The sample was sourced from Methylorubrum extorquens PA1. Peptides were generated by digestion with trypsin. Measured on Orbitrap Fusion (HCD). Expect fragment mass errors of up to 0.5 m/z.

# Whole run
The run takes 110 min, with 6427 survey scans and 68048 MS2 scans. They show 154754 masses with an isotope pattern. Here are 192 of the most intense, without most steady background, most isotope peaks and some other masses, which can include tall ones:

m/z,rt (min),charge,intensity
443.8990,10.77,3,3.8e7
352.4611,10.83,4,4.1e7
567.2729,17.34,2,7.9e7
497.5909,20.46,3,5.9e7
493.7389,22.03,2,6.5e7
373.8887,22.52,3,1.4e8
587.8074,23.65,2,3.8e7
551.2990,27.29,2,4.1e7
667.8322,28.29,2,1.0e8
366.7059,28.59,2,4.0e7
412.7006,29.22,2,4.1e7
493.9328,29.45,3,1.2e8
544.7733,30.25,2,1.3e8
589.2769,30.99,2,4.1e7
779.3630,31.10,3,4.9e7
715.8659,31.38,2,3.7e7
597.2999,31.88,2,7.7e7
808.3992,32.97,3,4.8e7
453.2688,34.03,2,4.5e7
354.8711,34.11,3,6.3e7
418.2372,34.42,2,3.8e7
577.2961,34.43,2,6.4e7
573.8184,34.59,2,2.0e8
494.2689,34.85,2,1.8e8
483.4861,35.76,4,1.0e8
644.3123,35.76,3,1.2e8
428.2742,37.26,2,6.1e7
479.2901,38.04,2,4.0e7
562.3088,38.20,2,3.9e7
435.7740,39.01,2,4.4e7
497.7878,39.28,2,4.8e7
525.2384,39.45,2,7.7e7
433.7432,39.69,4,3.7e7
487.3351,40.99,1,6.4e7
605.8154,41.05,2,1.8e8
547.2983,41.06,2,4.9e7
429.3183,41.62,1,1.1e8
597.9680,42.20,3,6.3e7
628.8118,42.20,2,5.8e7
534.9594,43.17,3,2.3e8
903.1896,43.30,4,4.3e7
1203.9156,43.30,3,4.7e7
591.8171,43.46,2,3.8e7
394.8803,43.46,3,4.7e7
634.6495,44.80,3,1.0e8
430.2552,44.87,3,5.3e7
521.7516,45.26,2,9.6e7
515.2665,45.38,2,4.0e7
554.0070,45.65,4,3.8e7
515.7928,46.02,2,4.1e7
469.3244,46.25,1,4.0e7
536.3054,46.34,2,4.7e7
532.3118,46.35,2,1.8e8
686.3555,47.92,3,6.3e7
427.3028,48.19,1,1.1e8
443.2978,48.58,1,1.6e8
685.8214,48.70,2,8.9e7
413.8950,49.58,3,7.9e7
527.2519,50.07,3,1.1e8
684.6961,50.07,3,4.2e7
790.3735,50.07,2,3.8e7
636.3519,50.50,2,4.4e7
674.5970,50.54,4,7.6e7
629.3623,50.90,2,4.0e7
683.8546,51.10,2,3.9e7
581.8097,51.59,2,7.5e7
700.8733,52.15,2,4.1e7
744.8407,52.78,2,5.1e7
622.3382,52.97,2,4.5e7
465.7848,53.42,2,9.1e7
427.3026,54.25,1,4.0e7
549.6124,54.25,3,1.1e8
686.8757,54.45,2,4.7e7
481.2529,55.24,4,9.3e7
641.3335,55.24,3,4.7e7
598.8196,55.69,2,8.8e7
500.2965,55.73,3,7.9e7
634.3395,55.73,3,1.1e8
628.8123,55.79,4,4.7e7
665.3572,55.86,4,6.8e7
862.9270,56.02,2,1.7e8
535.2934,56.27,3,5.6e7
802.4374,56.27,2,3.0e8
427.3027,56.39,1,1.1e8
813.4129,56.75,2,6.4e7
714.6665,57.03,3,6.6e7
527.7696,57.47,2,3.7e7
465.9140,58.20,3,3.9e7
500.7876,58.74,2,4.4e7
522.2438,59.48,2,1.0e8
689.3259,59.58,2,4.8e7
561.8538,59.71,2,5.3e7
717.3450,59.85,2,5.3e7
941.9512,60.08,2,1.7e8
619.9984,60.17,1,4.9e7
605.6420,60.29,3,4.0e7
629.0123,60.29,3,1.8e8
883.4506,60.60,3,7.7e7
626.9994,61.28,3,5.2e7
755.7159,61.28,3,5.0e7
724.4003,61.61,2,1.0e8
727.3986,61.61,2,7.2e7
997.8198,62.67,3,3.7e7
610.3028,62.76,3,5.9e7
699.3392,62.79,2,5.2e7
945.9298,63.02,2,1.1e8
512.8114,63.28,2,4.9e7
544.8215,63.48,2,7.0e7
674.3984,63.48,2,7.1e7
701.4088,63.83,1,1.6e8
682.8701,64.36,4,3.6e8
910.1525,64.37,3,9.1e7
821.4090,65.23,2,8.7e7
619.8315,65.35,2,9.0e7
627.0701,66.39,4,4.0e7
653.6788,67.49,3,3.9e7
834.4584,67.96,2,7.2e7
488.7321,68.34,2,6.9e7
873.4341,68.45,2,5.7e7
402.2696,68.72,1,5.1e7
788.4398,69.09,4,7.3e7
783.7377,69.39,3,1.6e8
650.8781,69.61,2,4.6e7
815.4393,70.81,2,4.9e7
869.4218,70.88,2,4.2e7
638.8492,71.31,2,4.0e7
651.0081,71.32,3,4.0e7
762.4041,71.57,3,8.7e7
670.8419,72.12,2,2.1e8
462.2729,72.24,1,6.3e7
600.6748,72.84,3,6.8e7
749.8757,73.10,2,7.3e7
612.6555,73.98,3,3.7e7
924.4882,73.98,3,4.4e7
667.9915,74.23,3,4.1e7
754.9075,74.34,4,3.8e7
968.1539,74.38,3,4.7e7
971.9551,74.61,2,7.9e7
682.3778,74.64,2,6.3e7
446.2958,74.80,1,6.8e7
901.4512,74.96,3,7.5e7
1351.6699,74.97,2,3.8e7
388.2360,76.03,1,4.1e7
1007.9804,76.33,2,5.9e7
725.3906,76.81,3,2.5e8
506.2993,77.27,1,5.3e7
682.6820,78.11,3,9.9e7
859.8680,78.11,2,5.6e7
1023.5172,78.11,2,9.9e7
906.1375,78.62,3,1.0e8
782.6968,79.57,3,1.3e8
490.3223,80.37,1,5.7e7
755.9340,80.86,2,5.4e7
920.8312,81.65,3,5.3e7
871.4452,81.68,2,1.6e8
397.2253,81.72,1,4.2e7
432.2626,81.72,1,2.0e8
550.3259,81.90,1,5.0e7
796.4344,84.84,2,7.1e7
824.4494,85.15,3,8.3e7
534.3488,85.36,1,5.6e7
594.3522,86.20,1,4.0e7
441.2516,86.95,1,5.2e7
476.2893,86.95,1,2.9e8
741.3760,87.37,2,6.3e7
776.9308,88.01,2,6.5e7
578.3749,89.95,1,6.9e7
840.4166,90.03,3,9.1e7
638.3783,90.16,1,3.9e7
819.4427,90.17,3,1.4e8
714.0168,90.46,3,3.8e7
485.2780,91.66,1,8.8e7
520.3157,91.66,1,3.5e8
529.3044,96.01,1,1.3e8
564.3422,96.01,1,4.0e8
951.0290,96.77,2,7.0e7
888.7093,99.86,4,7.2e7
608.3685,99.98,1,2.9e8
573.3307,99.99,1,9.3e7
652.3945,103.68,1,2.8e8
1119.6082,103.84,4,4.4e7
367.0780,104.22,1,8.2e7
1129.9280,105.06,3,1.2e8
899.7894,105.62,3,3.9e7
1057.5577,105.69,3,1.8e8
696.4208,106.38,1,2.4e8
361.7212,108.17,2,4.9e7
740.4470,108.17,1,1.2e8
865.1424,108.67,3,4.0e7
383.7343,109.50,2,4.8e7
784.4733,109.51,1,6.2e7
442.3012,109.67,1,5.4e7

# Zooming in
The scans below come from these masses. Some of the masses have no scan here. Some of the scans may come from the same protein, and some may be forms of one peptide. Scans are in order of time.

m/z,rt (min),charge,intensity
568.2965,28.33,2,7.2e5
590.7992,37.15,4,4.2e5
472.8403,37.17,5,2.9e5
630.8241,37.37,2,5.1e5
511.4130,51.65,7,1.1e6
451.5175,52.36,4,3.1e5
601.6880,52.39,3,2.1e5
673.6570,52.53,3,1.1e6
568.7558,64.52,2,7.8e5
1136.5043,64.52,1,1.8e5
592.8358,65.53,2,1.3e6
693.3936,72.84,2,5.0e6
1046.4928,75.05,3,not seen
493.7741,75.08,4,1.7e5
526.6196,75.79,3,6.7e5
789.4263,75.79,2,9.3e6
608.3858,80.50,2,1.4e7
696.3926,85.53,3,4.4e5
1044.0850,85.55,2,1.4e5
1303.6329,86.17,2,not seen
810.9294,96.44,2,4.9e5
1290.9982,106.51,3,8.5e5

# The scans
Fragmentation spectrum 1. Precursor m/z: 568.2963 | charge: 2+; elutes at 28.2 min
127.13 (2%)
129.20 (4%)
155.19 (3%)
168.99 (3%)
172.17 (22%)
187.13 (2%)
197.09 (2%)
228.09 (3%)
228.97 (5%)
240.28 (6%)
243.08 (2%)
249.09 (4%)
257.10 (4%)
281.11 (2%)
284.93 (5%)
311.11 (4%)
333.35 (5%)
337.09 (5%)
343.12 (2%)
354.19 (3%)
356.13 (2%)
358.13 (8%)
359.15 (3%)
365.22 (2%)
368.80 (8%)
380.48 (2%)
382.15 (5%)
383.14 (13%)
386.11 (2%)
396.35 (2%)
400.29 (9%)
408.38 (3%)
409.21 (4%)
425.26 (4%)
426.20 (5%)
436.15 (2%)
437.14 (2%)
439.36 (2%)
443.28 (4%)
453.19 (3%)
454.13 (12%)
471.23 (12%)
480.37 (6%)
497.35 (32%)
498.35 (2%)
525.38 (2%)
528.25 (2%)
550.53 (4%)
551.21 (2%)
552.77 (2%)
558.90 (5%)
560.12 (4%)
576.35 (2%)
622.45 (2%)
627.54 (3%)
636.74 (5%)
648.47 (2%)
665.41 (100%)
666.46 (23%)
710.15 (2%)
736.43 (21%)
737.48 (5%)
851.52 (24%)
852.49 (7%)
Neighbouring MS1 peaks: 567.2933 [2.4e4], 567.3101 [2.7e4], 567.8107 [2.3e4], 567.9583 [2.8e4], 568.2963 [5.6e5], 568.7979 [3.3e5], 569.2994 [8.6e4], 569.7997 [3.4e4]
Best hit: GNLDAPAPGPAR
Match confidence: 0.99
From: a variant or close relative of SDR family NAD(P)-dependent oxidoreductase (KEC54_25880, A0AAX3WG03, Methylorubrum extorquens)
Fragment annotation: y7 (665.41), y5 (497.35), y9 (851.52), y7 isotope (666.46), b2 (172.17), y8 or b8 (736.43), b4-NH3 (383.14), b5 (471.23), b5-NH3 (454.13), y4 or b4 (400.29), y9 isotope (852.49), y5-NH3 (480.37), a5 (443.28), b5-H2O (453.19), b2-NH3 (155.19), y5 isotope (498.35)

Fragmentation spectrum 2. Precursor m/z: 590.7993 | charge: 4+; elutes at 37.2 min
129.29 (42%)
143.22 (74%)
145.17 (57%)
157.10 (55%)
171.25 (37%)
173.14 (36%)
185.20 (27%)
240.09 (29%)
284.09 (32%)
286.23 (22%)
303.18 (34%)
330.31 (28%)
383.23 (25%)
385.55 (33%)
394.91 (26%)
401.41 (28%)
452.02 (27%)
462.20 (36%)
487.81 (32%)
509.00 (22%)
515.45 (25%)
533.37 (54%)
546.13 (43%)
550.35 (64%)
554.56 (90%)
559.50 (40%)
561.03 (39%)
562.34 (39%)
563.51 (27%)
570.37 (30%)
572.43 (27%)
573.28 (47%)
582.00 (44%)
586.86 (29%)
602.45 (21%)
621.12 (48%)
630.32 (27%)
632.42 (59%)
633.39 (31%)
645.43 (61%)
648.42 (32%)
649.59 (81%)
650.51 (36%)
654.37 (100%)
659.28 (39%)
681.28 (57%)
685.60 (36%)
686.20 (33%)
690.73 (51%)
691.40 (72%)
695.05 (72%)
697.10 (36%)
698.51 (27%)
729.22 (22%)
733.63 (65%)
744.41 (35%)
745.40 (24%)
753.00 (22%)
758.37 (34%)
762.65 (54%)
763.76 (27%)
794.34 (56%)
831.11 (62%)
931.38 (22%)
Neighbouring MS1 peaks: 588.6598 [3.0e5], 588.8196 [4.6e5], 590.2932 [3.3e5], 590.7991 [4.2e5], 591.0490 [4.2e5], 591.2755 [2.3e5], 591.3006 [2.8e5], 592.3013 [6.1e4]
Best hit: SGQQVTVHYTGWLDEGGGKRGK
Match confidence: 0.99
From: Peptidyl-prolyl cis-trans isomerase (Mchl_5109, B7KU82, Methylorubrum extorquens)
Fragment annotation: y15+++ (554.56), y15++ (831.11), y13++ (681.28), b2 (145.17), y14++ (762.65), y7 (659.28), y7++ (330.31), y12++ (630.32), y8++ (394.91), b4-H2O (383.23), b13++ (729.22), y10++ or y14+++ (509.00), y17++ (931.38), y6 (602.45)

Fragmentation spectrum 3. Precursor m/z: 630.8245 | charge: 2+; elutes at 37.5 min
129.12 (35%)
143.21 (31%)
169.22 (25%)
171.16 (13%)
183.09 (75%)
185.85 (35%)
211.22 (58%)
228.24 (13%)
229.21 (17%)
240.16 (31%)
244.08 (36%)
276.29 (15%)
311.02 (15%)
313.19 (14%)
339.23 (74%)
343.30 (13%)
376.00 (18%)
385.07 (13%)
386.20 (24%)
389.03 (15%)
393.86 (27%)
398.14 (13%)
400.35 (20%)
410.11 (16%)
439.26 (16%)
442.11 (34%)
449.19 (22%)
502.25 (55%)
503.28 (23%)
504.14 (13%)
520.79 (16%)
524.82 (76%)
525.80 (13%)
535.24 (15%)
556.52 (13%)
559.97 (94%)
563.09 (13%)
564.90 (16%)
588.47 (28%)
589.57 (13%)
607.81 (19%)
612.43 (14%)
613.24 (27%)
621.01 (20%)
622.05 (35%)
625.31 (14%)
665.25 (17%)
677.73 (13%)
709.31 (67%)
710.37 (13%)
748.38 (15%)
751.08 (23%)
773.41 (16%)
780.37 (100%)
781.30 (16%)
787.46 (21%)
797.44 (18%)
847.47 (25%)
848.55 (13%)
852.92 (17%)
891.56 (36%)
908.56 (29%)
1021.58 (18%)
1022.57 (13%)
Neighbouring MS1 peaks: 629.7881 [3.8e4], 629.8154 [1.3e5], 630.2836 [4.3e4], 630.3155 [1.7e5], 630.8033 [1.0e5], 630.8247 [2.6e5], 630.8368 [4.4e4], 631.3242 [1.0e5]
Best hit: AAPLQAPYC(cam)AAK
Match confidence: 0.99
From: SDR family NAD(P)-dependent oxidoreductase (KEC54_25880, A0AAX3WG03, Methylorubrum extorquens)
Fragment annotation: y7 (780.37), y10++ (559.97), y6 (709.31), p-H2O++ (622.05), y1-H2O (129.12), b3 (240.16), b2 (143.21), y8 (908.56), y4 (449.19), y9 (1021.58), y7 isotope (781.30), b6-NH3 (535.24), y5 (612.43), y6 isotope (710.37), y9 isotope (1022.57)

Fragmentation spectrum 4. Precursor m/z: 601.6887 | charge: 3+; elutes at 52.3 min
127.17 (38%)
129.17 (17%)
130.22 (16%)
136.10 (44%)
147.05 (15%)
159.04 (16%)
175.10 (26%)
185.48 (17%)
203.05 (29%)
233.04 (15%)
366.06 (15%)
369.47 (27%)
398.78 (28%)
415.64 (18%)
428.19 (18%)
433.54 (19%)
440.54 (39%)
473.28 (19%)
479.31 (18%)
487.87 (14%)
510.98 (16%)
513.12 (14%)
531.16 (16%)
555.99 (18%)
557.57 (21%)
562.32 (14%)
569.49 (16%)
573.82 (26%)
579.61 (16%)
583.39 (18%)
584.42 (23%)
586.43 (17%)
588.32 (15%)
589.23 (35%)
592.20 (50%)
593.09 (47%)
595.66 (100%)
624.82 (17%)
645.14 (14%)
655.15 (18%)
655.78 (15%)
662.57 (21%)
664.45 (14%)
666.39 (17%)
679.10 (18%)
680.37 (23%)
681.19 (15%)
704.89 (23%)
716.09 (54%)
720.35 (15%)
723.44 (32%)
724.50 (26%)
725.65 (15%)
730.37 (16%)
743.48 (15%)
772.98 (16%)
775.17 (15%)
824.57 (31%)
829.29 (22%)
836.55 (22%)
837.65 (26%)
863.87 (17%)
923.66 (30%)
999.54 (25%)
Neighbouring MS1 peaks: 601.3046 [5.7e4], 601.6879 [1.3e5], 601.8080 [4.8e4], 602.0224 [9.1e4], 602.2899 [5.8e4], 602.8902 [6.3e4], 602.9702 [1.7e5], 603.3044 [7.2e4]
Best hit: GATREPIVVHEGLAILK
Match confidence: 0.99
From: HlyC/CorC family transporter (KEC54_12545, A0AAX3WPU1, Methylorubrum extorquens)
Fragment annotation: b11++ (595.66), b14++ (716.09), y8++ (440.54), b8 (824.57), b9 (923.66), b13++ (680.37), b16++ or y15-H2O++ (829.29), y5 (557.57), b2 (129.17), b10++ or y10-H2O++ (531.16), y7 (743.48), y1 (147.05), y12++ (645.14)

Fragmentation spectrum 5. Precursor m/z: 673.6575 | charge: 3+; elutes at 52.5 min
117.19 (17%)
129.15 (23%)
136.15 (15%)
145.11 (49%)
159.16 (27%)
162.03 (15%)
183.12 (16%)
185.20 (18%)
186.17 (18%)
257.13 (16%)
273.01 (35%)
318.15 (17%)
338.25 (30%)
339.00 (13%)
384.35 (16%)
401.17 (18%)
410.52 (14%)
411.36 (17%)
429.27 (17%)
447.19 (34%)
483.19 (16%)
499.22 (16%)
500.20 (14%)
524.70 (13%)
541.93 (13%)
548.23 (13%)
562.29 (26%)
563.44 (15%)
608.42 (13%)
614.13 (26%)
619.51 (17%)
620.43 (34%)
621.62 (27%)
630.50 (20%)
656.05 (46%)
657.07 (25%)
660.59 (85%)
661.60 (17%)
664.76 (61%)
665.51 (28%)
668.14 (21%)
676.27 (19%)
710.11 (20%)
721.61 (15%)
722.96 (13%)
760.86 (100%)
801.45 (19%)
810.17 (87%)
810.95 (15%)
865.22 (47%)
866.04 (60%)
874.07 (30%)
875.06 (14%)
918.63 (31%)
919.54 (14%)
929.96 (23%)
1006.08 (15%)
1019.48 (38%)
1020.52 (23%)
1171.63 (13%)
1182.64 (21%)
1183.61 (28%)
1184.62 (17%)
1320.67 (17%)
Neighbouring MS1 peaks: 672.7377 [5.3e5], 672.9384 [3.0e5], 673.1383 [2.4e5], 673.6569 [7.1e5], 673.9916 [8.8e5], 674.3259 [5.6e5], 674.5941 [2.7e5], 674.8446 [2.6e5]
Relative to scan 2, the neutral mass is about 341.22 Da lighter. Shared peaks include that scan's b2. Shifted by that mass, divided by the ion's charge: that scan's y7 to 318.15 (y4 here), y15++ to 660.59 (y12++ here), y17++ to 760.86 (y14++ here).
Best hit: SGQQVTVHYTGWLDEGGGK
Match confidence: 0.99
From: Peptidyl-prolyl cis-trans isomerase (Mchl_5109, B7KU82, Methylorubrum extorquens)
Fragment annotation: y14++ (760.86), y15++ (810.17), y12++ (660.59), b2 (145.11), y10 (1019.48), b3 (273.01), y5 (447.19), y9 (918.63), y16++ (874.07), y7++ (338.25), imm. W (159.16), y6 (562.29), y10 isotope (1020.52), y1-H2O (129.15), y11 (1182.64), y13++ (710.11), b4 (401.17), y2-H2O (186.17), y5-H2O (429.27), y4 (318.15), b5-NH3 (483.19), imm. Y (136.15), y9 isotope (919.54)

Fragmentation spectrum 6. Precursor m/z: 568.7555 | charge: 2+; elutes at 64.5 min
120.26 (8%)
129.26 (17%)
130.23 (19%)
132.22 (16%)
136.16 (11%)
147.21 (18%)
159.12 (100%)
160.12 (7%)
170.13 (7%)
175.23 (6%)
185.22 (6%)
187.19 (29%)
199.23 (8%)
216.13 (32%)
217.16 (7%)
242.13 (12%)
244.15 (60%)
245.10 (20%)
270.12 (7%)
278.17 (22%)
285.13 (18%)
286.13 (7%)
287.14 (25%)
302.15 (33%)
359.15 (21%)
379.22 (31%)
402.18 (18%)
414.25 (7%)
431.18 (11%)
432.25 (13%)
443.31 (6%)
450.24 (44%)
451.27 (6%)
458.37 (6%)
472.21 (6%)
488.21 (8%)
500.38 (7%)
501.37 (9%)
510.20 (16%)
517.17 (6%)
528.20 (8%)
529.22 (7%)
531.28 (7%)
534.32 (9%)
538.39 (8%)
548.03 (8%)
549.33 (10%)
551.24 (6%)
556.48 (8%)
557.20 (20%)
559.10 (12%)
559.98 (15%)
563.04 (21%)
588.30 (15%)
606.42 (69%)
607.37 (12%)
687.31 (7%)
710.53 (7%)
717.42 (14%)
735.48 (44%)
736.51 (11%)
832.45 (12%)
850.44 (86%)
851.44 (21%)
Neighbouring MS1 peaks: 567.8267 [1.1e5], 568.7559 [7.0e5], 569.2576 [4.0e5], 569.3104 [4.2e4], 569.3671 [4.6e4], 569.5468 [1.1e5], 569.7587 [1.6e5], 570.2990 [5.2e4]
Best hit: (carb)-GWDEGVATMK
Match confidence: 0.85
From: Peptidyl-prolyl cis-trans isomerase (Mchl_5109, B7KU82, Methylorubrum extorquens)
Fragment annotation: imm. W (159.12), y8 (850.44), y6 (606.42), y7 (735.48), y4 (450.24), y3 (379.22), b2 (287.14), y2 (278.17), y8 isotope (851.44), y1 (147.21), b3 (402.18), p-H2O++ (559.98), b5 (588.30), y7-H2O (717.42), y4-H2O (432.25), y6 isotope (607.37), y8-H2O (832.45), y7 isotope (736.51), y5 (549.33), b6 (687.31), b2-NH3 (270.12), y4 isotope (451.27)

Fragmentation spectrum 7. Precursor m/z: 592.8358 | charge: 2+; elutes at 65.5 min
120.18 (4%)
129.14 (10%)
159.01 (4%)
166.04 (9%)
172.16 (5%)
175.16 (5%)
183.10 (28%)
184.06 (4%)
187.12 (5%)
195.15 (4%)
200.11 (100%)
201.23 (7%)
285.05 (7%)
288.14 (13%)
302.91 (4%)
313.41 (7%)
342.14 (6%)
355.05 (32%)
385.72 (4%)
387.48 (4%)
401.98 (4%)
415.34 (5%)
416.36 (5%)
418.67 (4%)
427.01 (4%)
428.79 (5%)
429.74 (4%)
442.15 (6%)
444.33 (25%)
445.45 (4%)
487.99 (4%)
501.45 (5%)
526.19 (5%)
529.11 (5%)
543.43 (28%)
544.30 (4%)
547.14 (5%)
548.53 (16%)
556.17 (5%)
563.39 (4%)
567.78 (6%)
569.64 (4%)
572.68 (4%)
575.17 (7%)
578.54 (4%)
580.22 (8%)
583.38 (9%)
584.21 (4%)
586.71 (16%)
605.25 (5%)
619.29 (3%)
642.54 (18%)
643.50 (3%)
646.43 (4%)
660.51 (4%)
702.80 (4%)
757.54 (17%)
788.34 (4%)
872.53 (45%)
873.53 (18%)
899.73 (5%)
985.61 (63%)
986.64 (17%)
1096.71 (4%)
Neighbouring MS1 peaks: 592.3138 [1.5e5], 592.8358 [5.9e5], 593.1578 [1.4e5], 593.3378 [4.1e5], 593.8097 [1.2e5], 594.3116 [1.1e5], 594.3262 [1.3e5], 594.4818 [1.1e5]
Best hit: AQIDDVVGVLR
Match confidence: 0.99
From: HlyC/CorC family transporter (KEC54_12545, A0AAX3WPU1, Methylorubrum extorquens)
Fragment annotation: b2 (200.11), y9 (985.61), y8 (872.53), y5 (543.43), b2-NH3 (183.10), y4 (444.33), y8 isotope (873.53), y6 (642.54), y7 (757.54), y9 isotope (986.64), y10-H2O++ (548.53), y2 (288.14), a2 (172.16), b5-NH3 (526.19), y1 (175.16), y5 isotope (544.30), y10-NH3 (1096.71), y4 isotope (445.45), y3 (387.48), y6 isotope (643.50)

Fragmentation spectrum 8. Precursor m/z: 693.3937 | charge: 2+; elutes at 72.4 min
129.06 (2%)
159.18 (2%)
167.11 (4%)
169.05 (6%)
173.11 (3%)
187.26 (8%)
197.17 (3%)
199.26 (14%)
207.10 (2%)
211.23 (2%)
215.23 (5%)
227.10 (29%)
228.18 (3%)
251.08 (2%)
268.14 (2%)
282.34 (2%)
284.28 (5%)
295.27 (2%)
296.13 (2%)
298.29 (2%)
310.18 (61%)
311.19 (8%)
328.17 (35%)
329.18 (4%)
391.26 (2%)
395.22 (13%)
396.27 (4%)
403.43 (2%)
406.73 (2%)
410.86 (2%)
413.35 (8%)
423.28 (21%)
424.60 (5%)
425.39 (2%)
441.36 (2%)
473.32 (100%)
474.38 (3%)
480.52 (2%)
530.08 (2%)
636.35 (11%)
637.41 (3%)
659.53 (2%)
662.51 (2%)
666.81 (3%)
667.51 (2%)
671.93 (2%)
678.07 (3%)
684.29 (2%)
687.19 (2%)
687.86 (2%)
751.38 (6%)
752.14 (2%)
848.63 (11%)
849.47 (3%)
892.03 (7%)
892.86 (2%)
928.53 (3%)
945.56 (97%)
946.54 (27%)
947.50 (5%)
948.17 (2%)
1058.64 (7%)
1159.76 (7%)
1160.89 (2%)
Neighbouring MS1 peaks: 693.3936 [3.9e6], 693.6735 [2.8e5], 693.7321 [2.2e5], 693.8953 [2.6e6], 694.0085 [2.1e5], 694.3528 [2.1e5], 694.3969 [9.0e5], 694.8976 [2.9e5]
Best hit: ILTIPPDLGYGAR
Match confidence: 0.99
From: Peptidyl-prolyl cis-trans isomerase (Mchl_5109, B7KU82, Methylorubrum extorquens)
Fragment annotation: y9++ (473.32), y9 (945.56), b3-H2O (310.18), b3 (328.17), b2 (227.10), y9 isotope (946.54), b4-H2O (423.28), a2 (199.26), y6 (636.35), y8 (848.63), a4 (413.35), y10 (1058.64), y11 (1159.76), y7 (751.38), y6 isotope (637.41), y9-NH3 (928.53), y8 isotope (849.47), y11 isotope (1160.89)

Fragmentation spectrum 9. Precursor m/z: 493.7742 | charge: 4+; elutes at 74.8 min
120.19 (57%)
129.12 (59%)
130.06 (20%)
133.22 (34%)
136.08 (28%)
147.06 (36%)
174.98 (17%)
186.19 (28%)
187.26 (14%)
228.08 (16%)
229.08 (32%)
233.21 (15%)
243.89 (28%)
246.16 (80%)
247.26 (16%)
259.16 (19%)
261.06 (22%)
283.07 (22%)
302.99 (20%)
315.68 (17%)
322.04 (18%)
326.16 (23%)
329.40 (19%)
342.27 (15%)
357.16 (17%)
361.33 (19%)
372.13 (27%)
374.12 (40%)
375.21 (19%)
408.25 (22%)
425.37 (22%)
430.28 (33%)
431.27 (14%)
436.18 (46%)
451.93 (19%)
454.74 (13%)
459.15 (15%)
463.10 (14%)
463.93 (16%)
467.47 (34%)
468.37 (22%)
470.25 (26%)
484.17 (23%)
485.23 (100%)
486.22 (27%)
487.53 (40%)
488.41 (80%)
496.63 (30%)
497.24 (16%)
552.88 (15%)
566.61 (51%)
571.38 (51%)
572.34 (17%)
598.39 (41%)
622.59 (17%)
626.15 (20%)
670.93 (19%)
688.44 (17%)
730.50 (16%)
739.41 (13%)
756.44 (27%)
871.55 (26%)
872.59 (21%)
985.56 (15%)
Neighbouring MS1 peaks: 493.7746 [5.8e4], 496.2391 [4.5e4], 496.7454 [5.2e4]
Best hit: KQDLLDQFLDGKPLDVK
Match confidence: 0.99
From: HlyC/CorC family transporter (KEC54_12545, A0AAX3WPU1, Methylorubrum extorquens)
Fragment annotation: b4 (485.23), y2 (246.16), y1-H2O or b2++ (129.12), imm. F (120.19), y10++ (566.61), y5 (571.38), y8++ (436.18), b5 (598.39), y1 (147.06), a2 (229.08), b3 (372.13), b4 isotope (486.22), y7 (756.44), y8 (871.55), y3 (361.33), b6++ (357.16), y5 isotope (572.34), y7-NH3 (739.41)

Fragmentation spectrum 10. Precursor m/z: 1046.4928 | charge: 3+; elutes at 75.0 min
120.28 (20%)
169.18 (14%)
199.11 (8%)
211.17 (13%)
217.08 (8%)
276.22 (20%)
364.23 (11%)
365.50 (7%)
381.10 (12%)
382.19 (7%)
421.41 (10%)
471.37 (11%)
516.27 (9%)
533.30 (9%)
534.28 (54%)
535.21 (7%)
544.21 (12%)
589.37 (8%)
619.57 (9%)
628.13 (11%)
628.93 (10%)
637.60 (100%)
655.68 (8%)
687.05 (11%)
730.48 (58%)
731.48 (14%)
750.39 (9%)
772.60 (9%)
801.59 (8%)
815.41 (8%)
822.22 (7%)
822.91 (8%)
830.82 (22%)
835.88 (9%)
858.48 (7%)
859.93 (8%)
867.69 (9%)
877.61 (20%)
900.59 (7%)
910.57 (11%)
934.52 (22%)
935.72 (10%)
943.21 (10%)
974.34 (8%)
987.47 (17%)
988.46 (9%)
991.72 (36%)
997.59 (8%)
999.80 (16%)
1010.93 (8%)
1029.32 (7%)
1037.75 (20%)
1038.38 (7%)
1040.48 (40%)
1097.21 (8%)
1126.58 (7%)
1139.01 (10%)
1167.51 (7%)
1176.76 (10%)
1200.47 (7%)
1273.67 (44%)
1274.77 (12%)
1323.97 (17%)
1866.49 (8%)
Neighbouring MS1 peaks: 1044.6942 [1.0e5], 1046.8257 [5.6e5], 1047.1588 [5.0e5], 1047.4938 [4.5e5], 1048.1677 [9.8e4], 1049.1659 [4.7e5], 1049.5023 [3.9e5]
Best hit: TDFQPGYHPGYTNPTGMPGQGGFPVPYVR
Match confidence: 0.99
From: RDD family protein (KEC54_23760, A0A2N9AKD0, Methylorubrum extorquens)
Fragment annotation: y12++ (637.60), y6 (730.48), y4 (534.28), y12 (1273.67), p-H2O+++ (1040.48), y9 (991.72), y8 (934.52), y7 (877.61), imm. F (120.28), y25++ (1323.97), y12 isotope (1274.77), b3 (364.23), y11 (1176.76), b16++ (867.69), y4-H2O (516.27), b2-H2O (199.11), b2 (217.08), b5 (589.37), y4 isotope (535.21), b16-H2O++ (858.48)

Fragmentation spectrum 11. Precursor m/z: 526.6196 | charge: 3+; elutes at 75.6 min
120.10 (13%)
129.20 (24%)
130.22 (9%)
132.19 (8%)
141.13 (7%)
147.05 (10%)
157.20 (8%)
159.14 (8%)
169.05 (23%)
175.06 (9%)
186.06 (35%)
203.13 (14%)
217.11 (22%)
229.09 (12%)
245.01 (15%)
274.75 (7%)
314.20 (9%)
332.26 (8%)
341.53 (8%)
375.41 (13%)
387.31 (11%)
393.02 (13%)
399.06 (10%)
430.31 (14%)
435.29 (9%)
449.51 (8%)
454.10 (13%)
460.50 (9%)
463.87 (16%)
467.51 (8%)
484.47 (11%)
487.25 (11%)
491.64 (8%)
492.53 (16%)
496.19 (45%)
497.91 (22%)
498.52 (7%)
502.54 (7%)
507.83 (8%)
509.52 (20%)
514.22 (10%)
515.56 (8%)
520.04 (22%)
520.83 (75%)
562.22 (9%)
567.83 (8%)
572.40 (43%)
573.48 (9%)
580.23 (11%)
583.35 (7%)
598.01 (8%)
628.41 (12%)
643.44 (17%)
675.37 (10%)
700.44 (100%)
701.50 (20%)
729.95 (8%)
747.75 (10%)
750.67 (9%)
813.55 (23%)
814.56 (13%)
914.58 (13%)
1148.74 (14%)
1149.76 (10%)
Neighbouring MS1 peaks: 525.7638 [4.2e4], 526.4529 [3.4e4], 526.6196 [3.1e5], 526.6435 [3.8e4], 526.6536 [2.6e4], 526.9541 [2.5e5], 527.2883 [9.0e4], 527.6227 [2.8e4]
Best hit: GQPFSFTIGAGQVIR
Match confidence: 0.99
From: Peptidyl-prolyl cis-trans isomerase (Mchl_5109, B7KU82, Methylorubrum extorquens)
Fragment annotation: y7 (700.44), p-H2O+++ (520.83), y5 (572.40), b2 (186.06), y8 (813.55), y7 isotope (701.50), y6 (643.44), y11 (1148.74), b4 (430.31), y8 isotope (814.56), y9 (914.58), imm. F (120.10), y3 (387.31), y11 isotope (1149.76), y5 isotope (573.48), y1 (175.06), y1-H2O (157.20)

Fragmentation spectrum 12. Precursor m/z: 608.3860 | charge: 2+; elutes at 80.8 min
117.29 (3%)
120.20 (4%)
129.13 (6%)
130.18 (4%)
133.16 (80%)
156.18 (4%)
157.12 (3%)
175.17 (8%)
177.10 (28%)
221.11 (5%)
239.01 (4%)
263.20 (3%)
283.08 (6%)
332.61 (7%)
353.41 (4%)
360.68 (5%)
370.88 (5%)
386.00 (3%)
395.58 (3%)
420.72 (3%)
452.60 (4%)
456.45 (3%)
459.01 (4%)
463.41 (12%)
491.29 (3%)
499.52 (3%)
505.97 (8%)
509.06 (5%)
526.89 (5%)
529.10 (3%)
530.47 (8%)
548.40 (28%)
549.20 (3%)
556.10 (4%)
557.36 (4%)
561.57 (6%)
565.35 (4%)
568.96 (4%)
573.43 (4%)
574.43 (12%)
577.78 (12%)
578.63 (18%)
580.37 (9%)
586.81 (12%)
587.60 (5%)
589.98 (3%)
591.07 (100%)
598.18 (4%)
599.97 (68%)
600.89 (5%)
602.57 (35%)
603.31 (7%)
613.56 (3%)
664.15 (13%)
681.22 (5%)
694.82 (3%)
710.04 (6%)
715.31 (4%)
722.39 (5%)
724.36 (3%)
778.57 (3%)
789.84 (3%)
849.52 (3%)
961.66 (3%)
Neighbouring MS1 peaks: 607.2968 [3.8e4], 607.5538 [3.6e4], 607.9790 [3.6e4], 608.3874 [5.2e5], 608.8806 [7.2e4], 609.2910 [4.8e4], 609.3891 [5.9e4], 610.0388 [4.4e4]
Best hit: unassigned

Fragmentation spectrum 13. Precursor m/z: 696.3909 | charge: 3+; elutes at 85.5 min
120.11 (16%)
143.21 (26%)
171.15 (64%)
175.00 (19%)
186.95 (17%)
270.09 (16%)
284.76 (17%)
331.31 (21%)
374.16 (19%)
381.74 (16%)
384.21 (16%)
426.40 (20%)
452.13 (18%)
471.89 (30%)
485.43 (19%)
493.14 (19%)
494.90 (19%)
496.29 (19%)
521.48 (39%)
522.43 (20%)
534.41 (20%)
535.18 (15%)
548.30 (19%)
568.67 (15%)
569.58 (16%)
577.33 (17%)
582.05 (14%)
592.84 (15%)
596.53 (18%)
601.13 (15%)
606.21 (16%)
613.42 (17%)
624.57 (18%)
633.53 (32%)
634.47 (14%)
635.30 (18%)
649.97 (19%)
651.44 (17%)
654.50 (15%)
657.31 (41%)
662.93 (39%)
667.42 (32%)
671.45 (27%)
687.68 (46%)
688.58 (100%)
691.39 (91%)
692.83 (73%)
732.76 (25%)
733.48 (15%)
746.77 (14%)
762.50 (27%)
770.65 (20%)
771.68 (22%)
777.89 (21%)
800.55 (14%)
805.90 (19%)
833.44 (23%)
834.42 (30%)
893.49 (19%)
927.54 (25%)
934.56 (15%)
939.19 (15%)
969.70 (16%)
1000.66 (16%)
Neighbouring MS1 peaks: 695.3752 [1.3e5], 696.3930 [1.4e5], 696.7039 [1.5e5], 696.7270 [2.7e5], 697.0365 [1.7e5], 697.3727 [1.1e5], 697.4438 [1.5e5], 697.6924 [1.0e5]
Best hit: VAVVTGGSAGIGLATAQLFAQR
Match confidence: 0.99
From: SDR family NAD(P)-dependent oxidoreductase (KEC54_25880, A0AAX3WG03, Methylorubrum extorquens)
Fragment annotation: b2 (171.15), y4 (521.48), b8 (671.45), y6 (762.50), a2 (143.21), y7 (833.44), y3 (374.16), b12++ (485.43), b14++ (577.33), y6++ (381.74), imm. F (120.11), b12 (969.70), y8 (934.56), y5 (634.47)

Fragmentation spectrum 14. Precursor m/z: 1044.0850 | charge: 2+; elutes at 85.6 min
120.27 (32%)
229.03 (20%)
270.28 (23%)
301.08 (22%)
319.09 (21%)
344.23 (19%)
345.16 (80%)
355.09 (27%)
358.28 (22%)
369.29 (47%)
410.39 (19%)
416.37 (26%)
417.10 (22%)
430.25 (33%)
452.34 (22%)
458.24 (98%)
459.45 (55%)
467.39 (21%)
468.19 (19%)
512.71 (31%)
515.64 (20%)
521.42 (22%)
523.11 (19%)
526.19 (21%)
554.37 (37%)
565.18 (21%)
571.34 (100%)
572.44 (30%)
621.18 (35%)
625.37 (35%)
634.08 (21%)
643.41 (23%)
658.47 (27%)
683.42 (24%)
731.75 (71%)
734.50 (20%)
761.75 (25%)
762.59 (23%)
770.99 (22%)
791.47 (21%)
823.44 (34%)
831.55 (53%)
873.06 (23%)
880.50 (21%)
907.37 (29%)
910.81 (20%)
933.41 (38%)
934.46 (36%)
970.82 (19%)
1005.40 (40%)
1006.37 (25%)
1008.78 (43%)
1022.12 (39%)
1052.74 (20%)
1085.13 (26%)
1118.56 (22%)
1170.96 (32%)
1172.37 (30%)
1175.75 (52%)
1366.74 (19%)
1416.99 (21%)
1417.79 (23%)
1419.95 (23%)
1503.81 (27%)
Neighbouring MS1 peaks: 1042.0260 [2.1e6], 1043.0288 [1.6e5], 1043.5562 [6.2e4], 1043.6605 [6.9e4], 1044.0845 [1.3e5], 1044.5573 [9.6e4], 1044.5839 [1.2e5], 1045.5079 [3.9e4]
Best hit: VAVVTGGSAGIGLATAQLFAQR
Match confidence: 0.90
From: SDR family NAD(P)-dependent oxidoreductase (KEC54_25880, A0AAX3WG03, Methylorubrum extorquens)
Fragment annotation: y11 (1175.75), b4 (369.29), y9 (1005.40), imm. F (120.27), y15 (1503.81), y9 isotope (1006.37), y14 isotope (1417.79), b3 (270.28), a8 (643.41), y10 (1118.56), y4 (521.42), b5-H2O (452.34), y14 (1416.99)

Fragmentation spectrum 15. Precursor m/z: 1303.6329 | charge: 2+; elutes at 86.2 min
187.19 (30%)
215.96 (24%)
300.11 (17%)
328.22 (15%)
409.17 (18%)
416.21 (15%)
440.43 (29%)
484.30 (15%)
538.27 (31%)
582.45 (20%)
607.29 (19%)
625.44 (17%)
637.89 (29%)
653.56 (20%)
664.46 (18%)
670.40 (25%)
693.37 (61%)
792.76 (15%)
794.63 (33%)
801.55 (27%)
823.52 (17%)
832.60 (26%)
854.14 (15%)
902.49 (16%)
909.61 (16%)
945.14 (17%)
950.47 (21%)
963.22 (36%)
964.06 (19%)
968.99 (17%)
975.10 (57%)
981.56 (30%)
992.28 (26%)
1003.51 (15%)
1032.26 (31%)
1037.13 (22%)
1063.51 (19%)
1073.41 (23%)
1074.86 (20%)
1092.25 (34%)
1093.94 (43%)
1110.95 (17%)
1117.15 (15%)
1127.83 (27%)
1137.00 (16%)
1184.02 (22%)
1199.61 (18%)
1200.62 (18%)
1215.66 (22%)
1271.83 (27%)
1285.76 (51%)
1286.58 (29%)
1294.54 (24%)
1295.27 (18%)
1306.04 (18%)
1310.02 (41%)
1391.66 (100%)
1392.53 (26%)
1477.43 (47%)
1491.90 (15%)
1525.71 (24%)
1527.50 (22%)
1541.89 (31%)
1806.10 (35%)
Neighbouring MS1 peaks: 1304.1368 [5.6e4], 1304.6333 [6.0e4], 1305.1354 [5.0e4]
Best hit: AWINNAMTTIVSPADQVTPEEYR
Match confidence: 0.90
From: SDR family NAD(P)-dependent oxidoreductase (KEC54_25880, A0AAX3WG03, Methylorubrum extorquens)
Fragment annotation: y12 (1391.66), y5 (693.37), b12-NH3 (1285.76), y16 (1806.10), y6 (794.63), b12-NH3 isotope (1286.58), b7 (801.55), y12 isotope (1392.53), b6 (670.40), b11 (1215.66), b5-NH3 (582.45), b8 (902.49), b9 (1003.51)

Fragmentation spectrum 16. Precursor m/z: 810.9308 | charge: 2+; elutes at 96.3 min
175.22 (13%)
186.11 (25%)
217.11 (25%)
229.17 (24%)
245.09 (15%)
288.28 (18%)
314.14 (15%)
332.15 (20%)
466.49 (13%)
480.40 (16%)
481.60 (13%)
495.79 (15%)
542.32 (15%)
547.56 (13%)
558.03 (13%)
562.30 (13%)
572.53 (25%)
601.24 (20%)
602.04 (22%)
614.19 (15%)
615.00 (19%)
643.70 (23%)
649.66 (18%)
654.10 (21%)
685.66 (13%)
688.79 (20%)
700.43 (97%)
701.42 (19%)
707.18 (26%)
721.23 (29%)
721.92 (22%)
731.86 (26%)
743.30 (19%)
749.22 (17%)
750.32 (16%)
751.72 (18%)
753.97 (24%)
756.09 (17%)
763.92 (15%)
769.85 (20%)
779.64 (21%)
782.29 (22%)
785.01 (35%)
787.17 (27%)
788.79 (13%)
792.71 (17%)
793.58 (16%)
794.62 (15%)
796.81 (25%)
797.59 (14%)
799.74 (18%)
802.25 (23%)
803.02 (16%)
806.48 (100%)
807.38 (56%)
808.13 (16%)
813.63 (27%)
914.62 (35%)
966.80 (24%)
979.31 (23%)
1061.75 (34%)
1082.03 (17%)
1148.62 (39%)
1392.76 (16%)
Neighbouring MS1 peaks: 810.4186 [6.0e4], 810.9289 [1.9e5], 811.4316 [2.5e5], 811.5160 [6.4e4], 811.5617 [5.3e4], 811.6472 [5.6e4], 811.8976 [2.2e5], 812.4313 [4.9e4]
Relative to scan 11, the neutral mass is about 43.01 Da heavier. Shared peaks include scan 11's y1, y5, y6, y7, y8, y9 and y11. Shifted by that mass: that scan's b2 to 229.17.
Best hit: (carb)-GQPFSFTIGAGQVIR
Match confidence: 0.85
From: Peptidyl-prolyl cis-trans isomerase (Mchl_5109, B7KU82, Methylorubrum extorquens)
Fragment annotation: y7 (700.43), y11 (1148.62), y9 (914.62), y10 (1061.75), y8 (813.63), b6 (707.18), y5 (572.53), b2 (229.17), y6 (643.70), p-H2O++ (802.25), y7 isotope (701.42), y2 (288.28), y13 (1392.76), b5-H2O (542.32), y1 (175.22)

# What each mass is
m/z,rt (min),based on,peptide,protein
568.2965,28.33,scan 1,GNLDAPAPGPAR,a variant or close relative of SDR family NAD(P)-dependent oxidoreductase (A0AAX3WG03)
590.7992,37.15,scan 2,SGQQVTVHYTGWLDEGGGKRGK,Peptidyl-prolyl cis-trans isomerase (B7KU82)
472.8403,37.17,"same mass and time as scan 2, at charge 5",SGQQVTVHYTGWLDEGGGKRGK,Peptidyl-prolyl cis-trans isomerase (B7KU82)
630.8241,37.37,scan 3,AAPLQAPYC(cam)AAK,SDR family NAD(P)-dependent oxidoreductase (A0AAX3WG03)
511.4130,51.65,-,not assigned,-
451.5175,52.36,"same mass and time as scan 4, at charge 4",GATREPIVVHEGLAILK,HlyC/CorC family transporter (A0AAX3WPU1)
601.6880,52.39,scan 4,GATREPIVVHEGLAILK,HlyC/CorC family transporter (A0AAX3WPU1)
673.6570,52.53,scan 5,SGQQVTVHYTGWLDEGGGK,Peptidyl-prolyl cis-trans isomerase (B7KU82)
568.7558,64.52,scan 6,(carb)-GWDEGVATMK,Peptidyl-prolyl cis-trans isomerase (B7KU82)
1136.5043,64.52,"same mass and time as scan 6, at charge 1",(carb)-GWDEGVATMK,Peptidyl-prolyl cis-trans isomerase (B7KU82)
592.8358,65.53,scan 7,AQIDDVVGVLR,HlyC/CorC family transporter (A0AAX3WPU1)
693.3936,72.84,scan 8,ILTIPPDLGYGAR,Peptidyl-prolyl cis-trans isomerase (B7KU82)
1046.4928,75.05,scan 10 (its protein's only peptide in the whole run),TDFQPGYHPGYTNPTGMPGQGGFPVPYVR,RDD family protein (A0A2N9AKD0) (rests on one peptide)
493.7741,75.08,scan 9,KQDLLDQFLDGKPLDVK,HlyC/CorC family transporter (A0AAX3WPU1)
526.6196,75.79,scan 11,GQPFSFTIGAGQVIR,Peptidyl-prolyl cis-trans isomerase (B7KU82)
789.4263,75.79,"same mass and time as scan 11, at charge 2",GQPFSFTIGAGQVIR,Peptidyl-prolyl cis-trans isomerase (B7KU82)
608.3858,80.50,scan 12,not assigned,-
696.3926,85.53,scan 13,VAVVTGGSAGIGLATAQLFAQR,SDR family NAD(P)-dependent oxidoreductase (A0AAX3WG03)
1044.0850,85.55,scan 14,VAVVTGGSAGIGLATAQLFAQR,SDR family NAD(P)-dependent oxidoreductase (A0AAX3WG03)
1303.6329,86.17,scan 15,AWINNAMTTIVSPADQVTPEEYR,SDR family NAD(P)-dependent oxidoreductase (A0AAX3WG03)
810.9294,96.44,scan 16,(carb)-GQPFSFTIGAGQVIR,Peptidyl-prolyl cis-trans isomerase (B7KU82)
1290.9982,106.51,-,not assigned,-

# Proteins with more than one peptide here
- Scans 1, 3, 13, 14 and 15: 4 peptides of SDR family NAD(P)-dependent oxidoreductase (KEC54_25880, A0AAX3WG03, Methylorubrum extorquens) or of its close relatives.
- Scans 2, 5, 6, 8, 11 and 16: 5 peptides of Peptidyl-prolyl cis-trans isomerase (Mchl_5109, B7KU82, Methylorubrum extorquens). These scans cover residues 46-67, 76-100 and 106-118 of its 140 residues.
- Scans 4, 7 and 9: 3 peptides of HlyC/CorC family transporter (KEC54_12545, A0AAX3WPU1, Methylorubrum extorquens). These scans cover residues 263-307 of its 438 residues.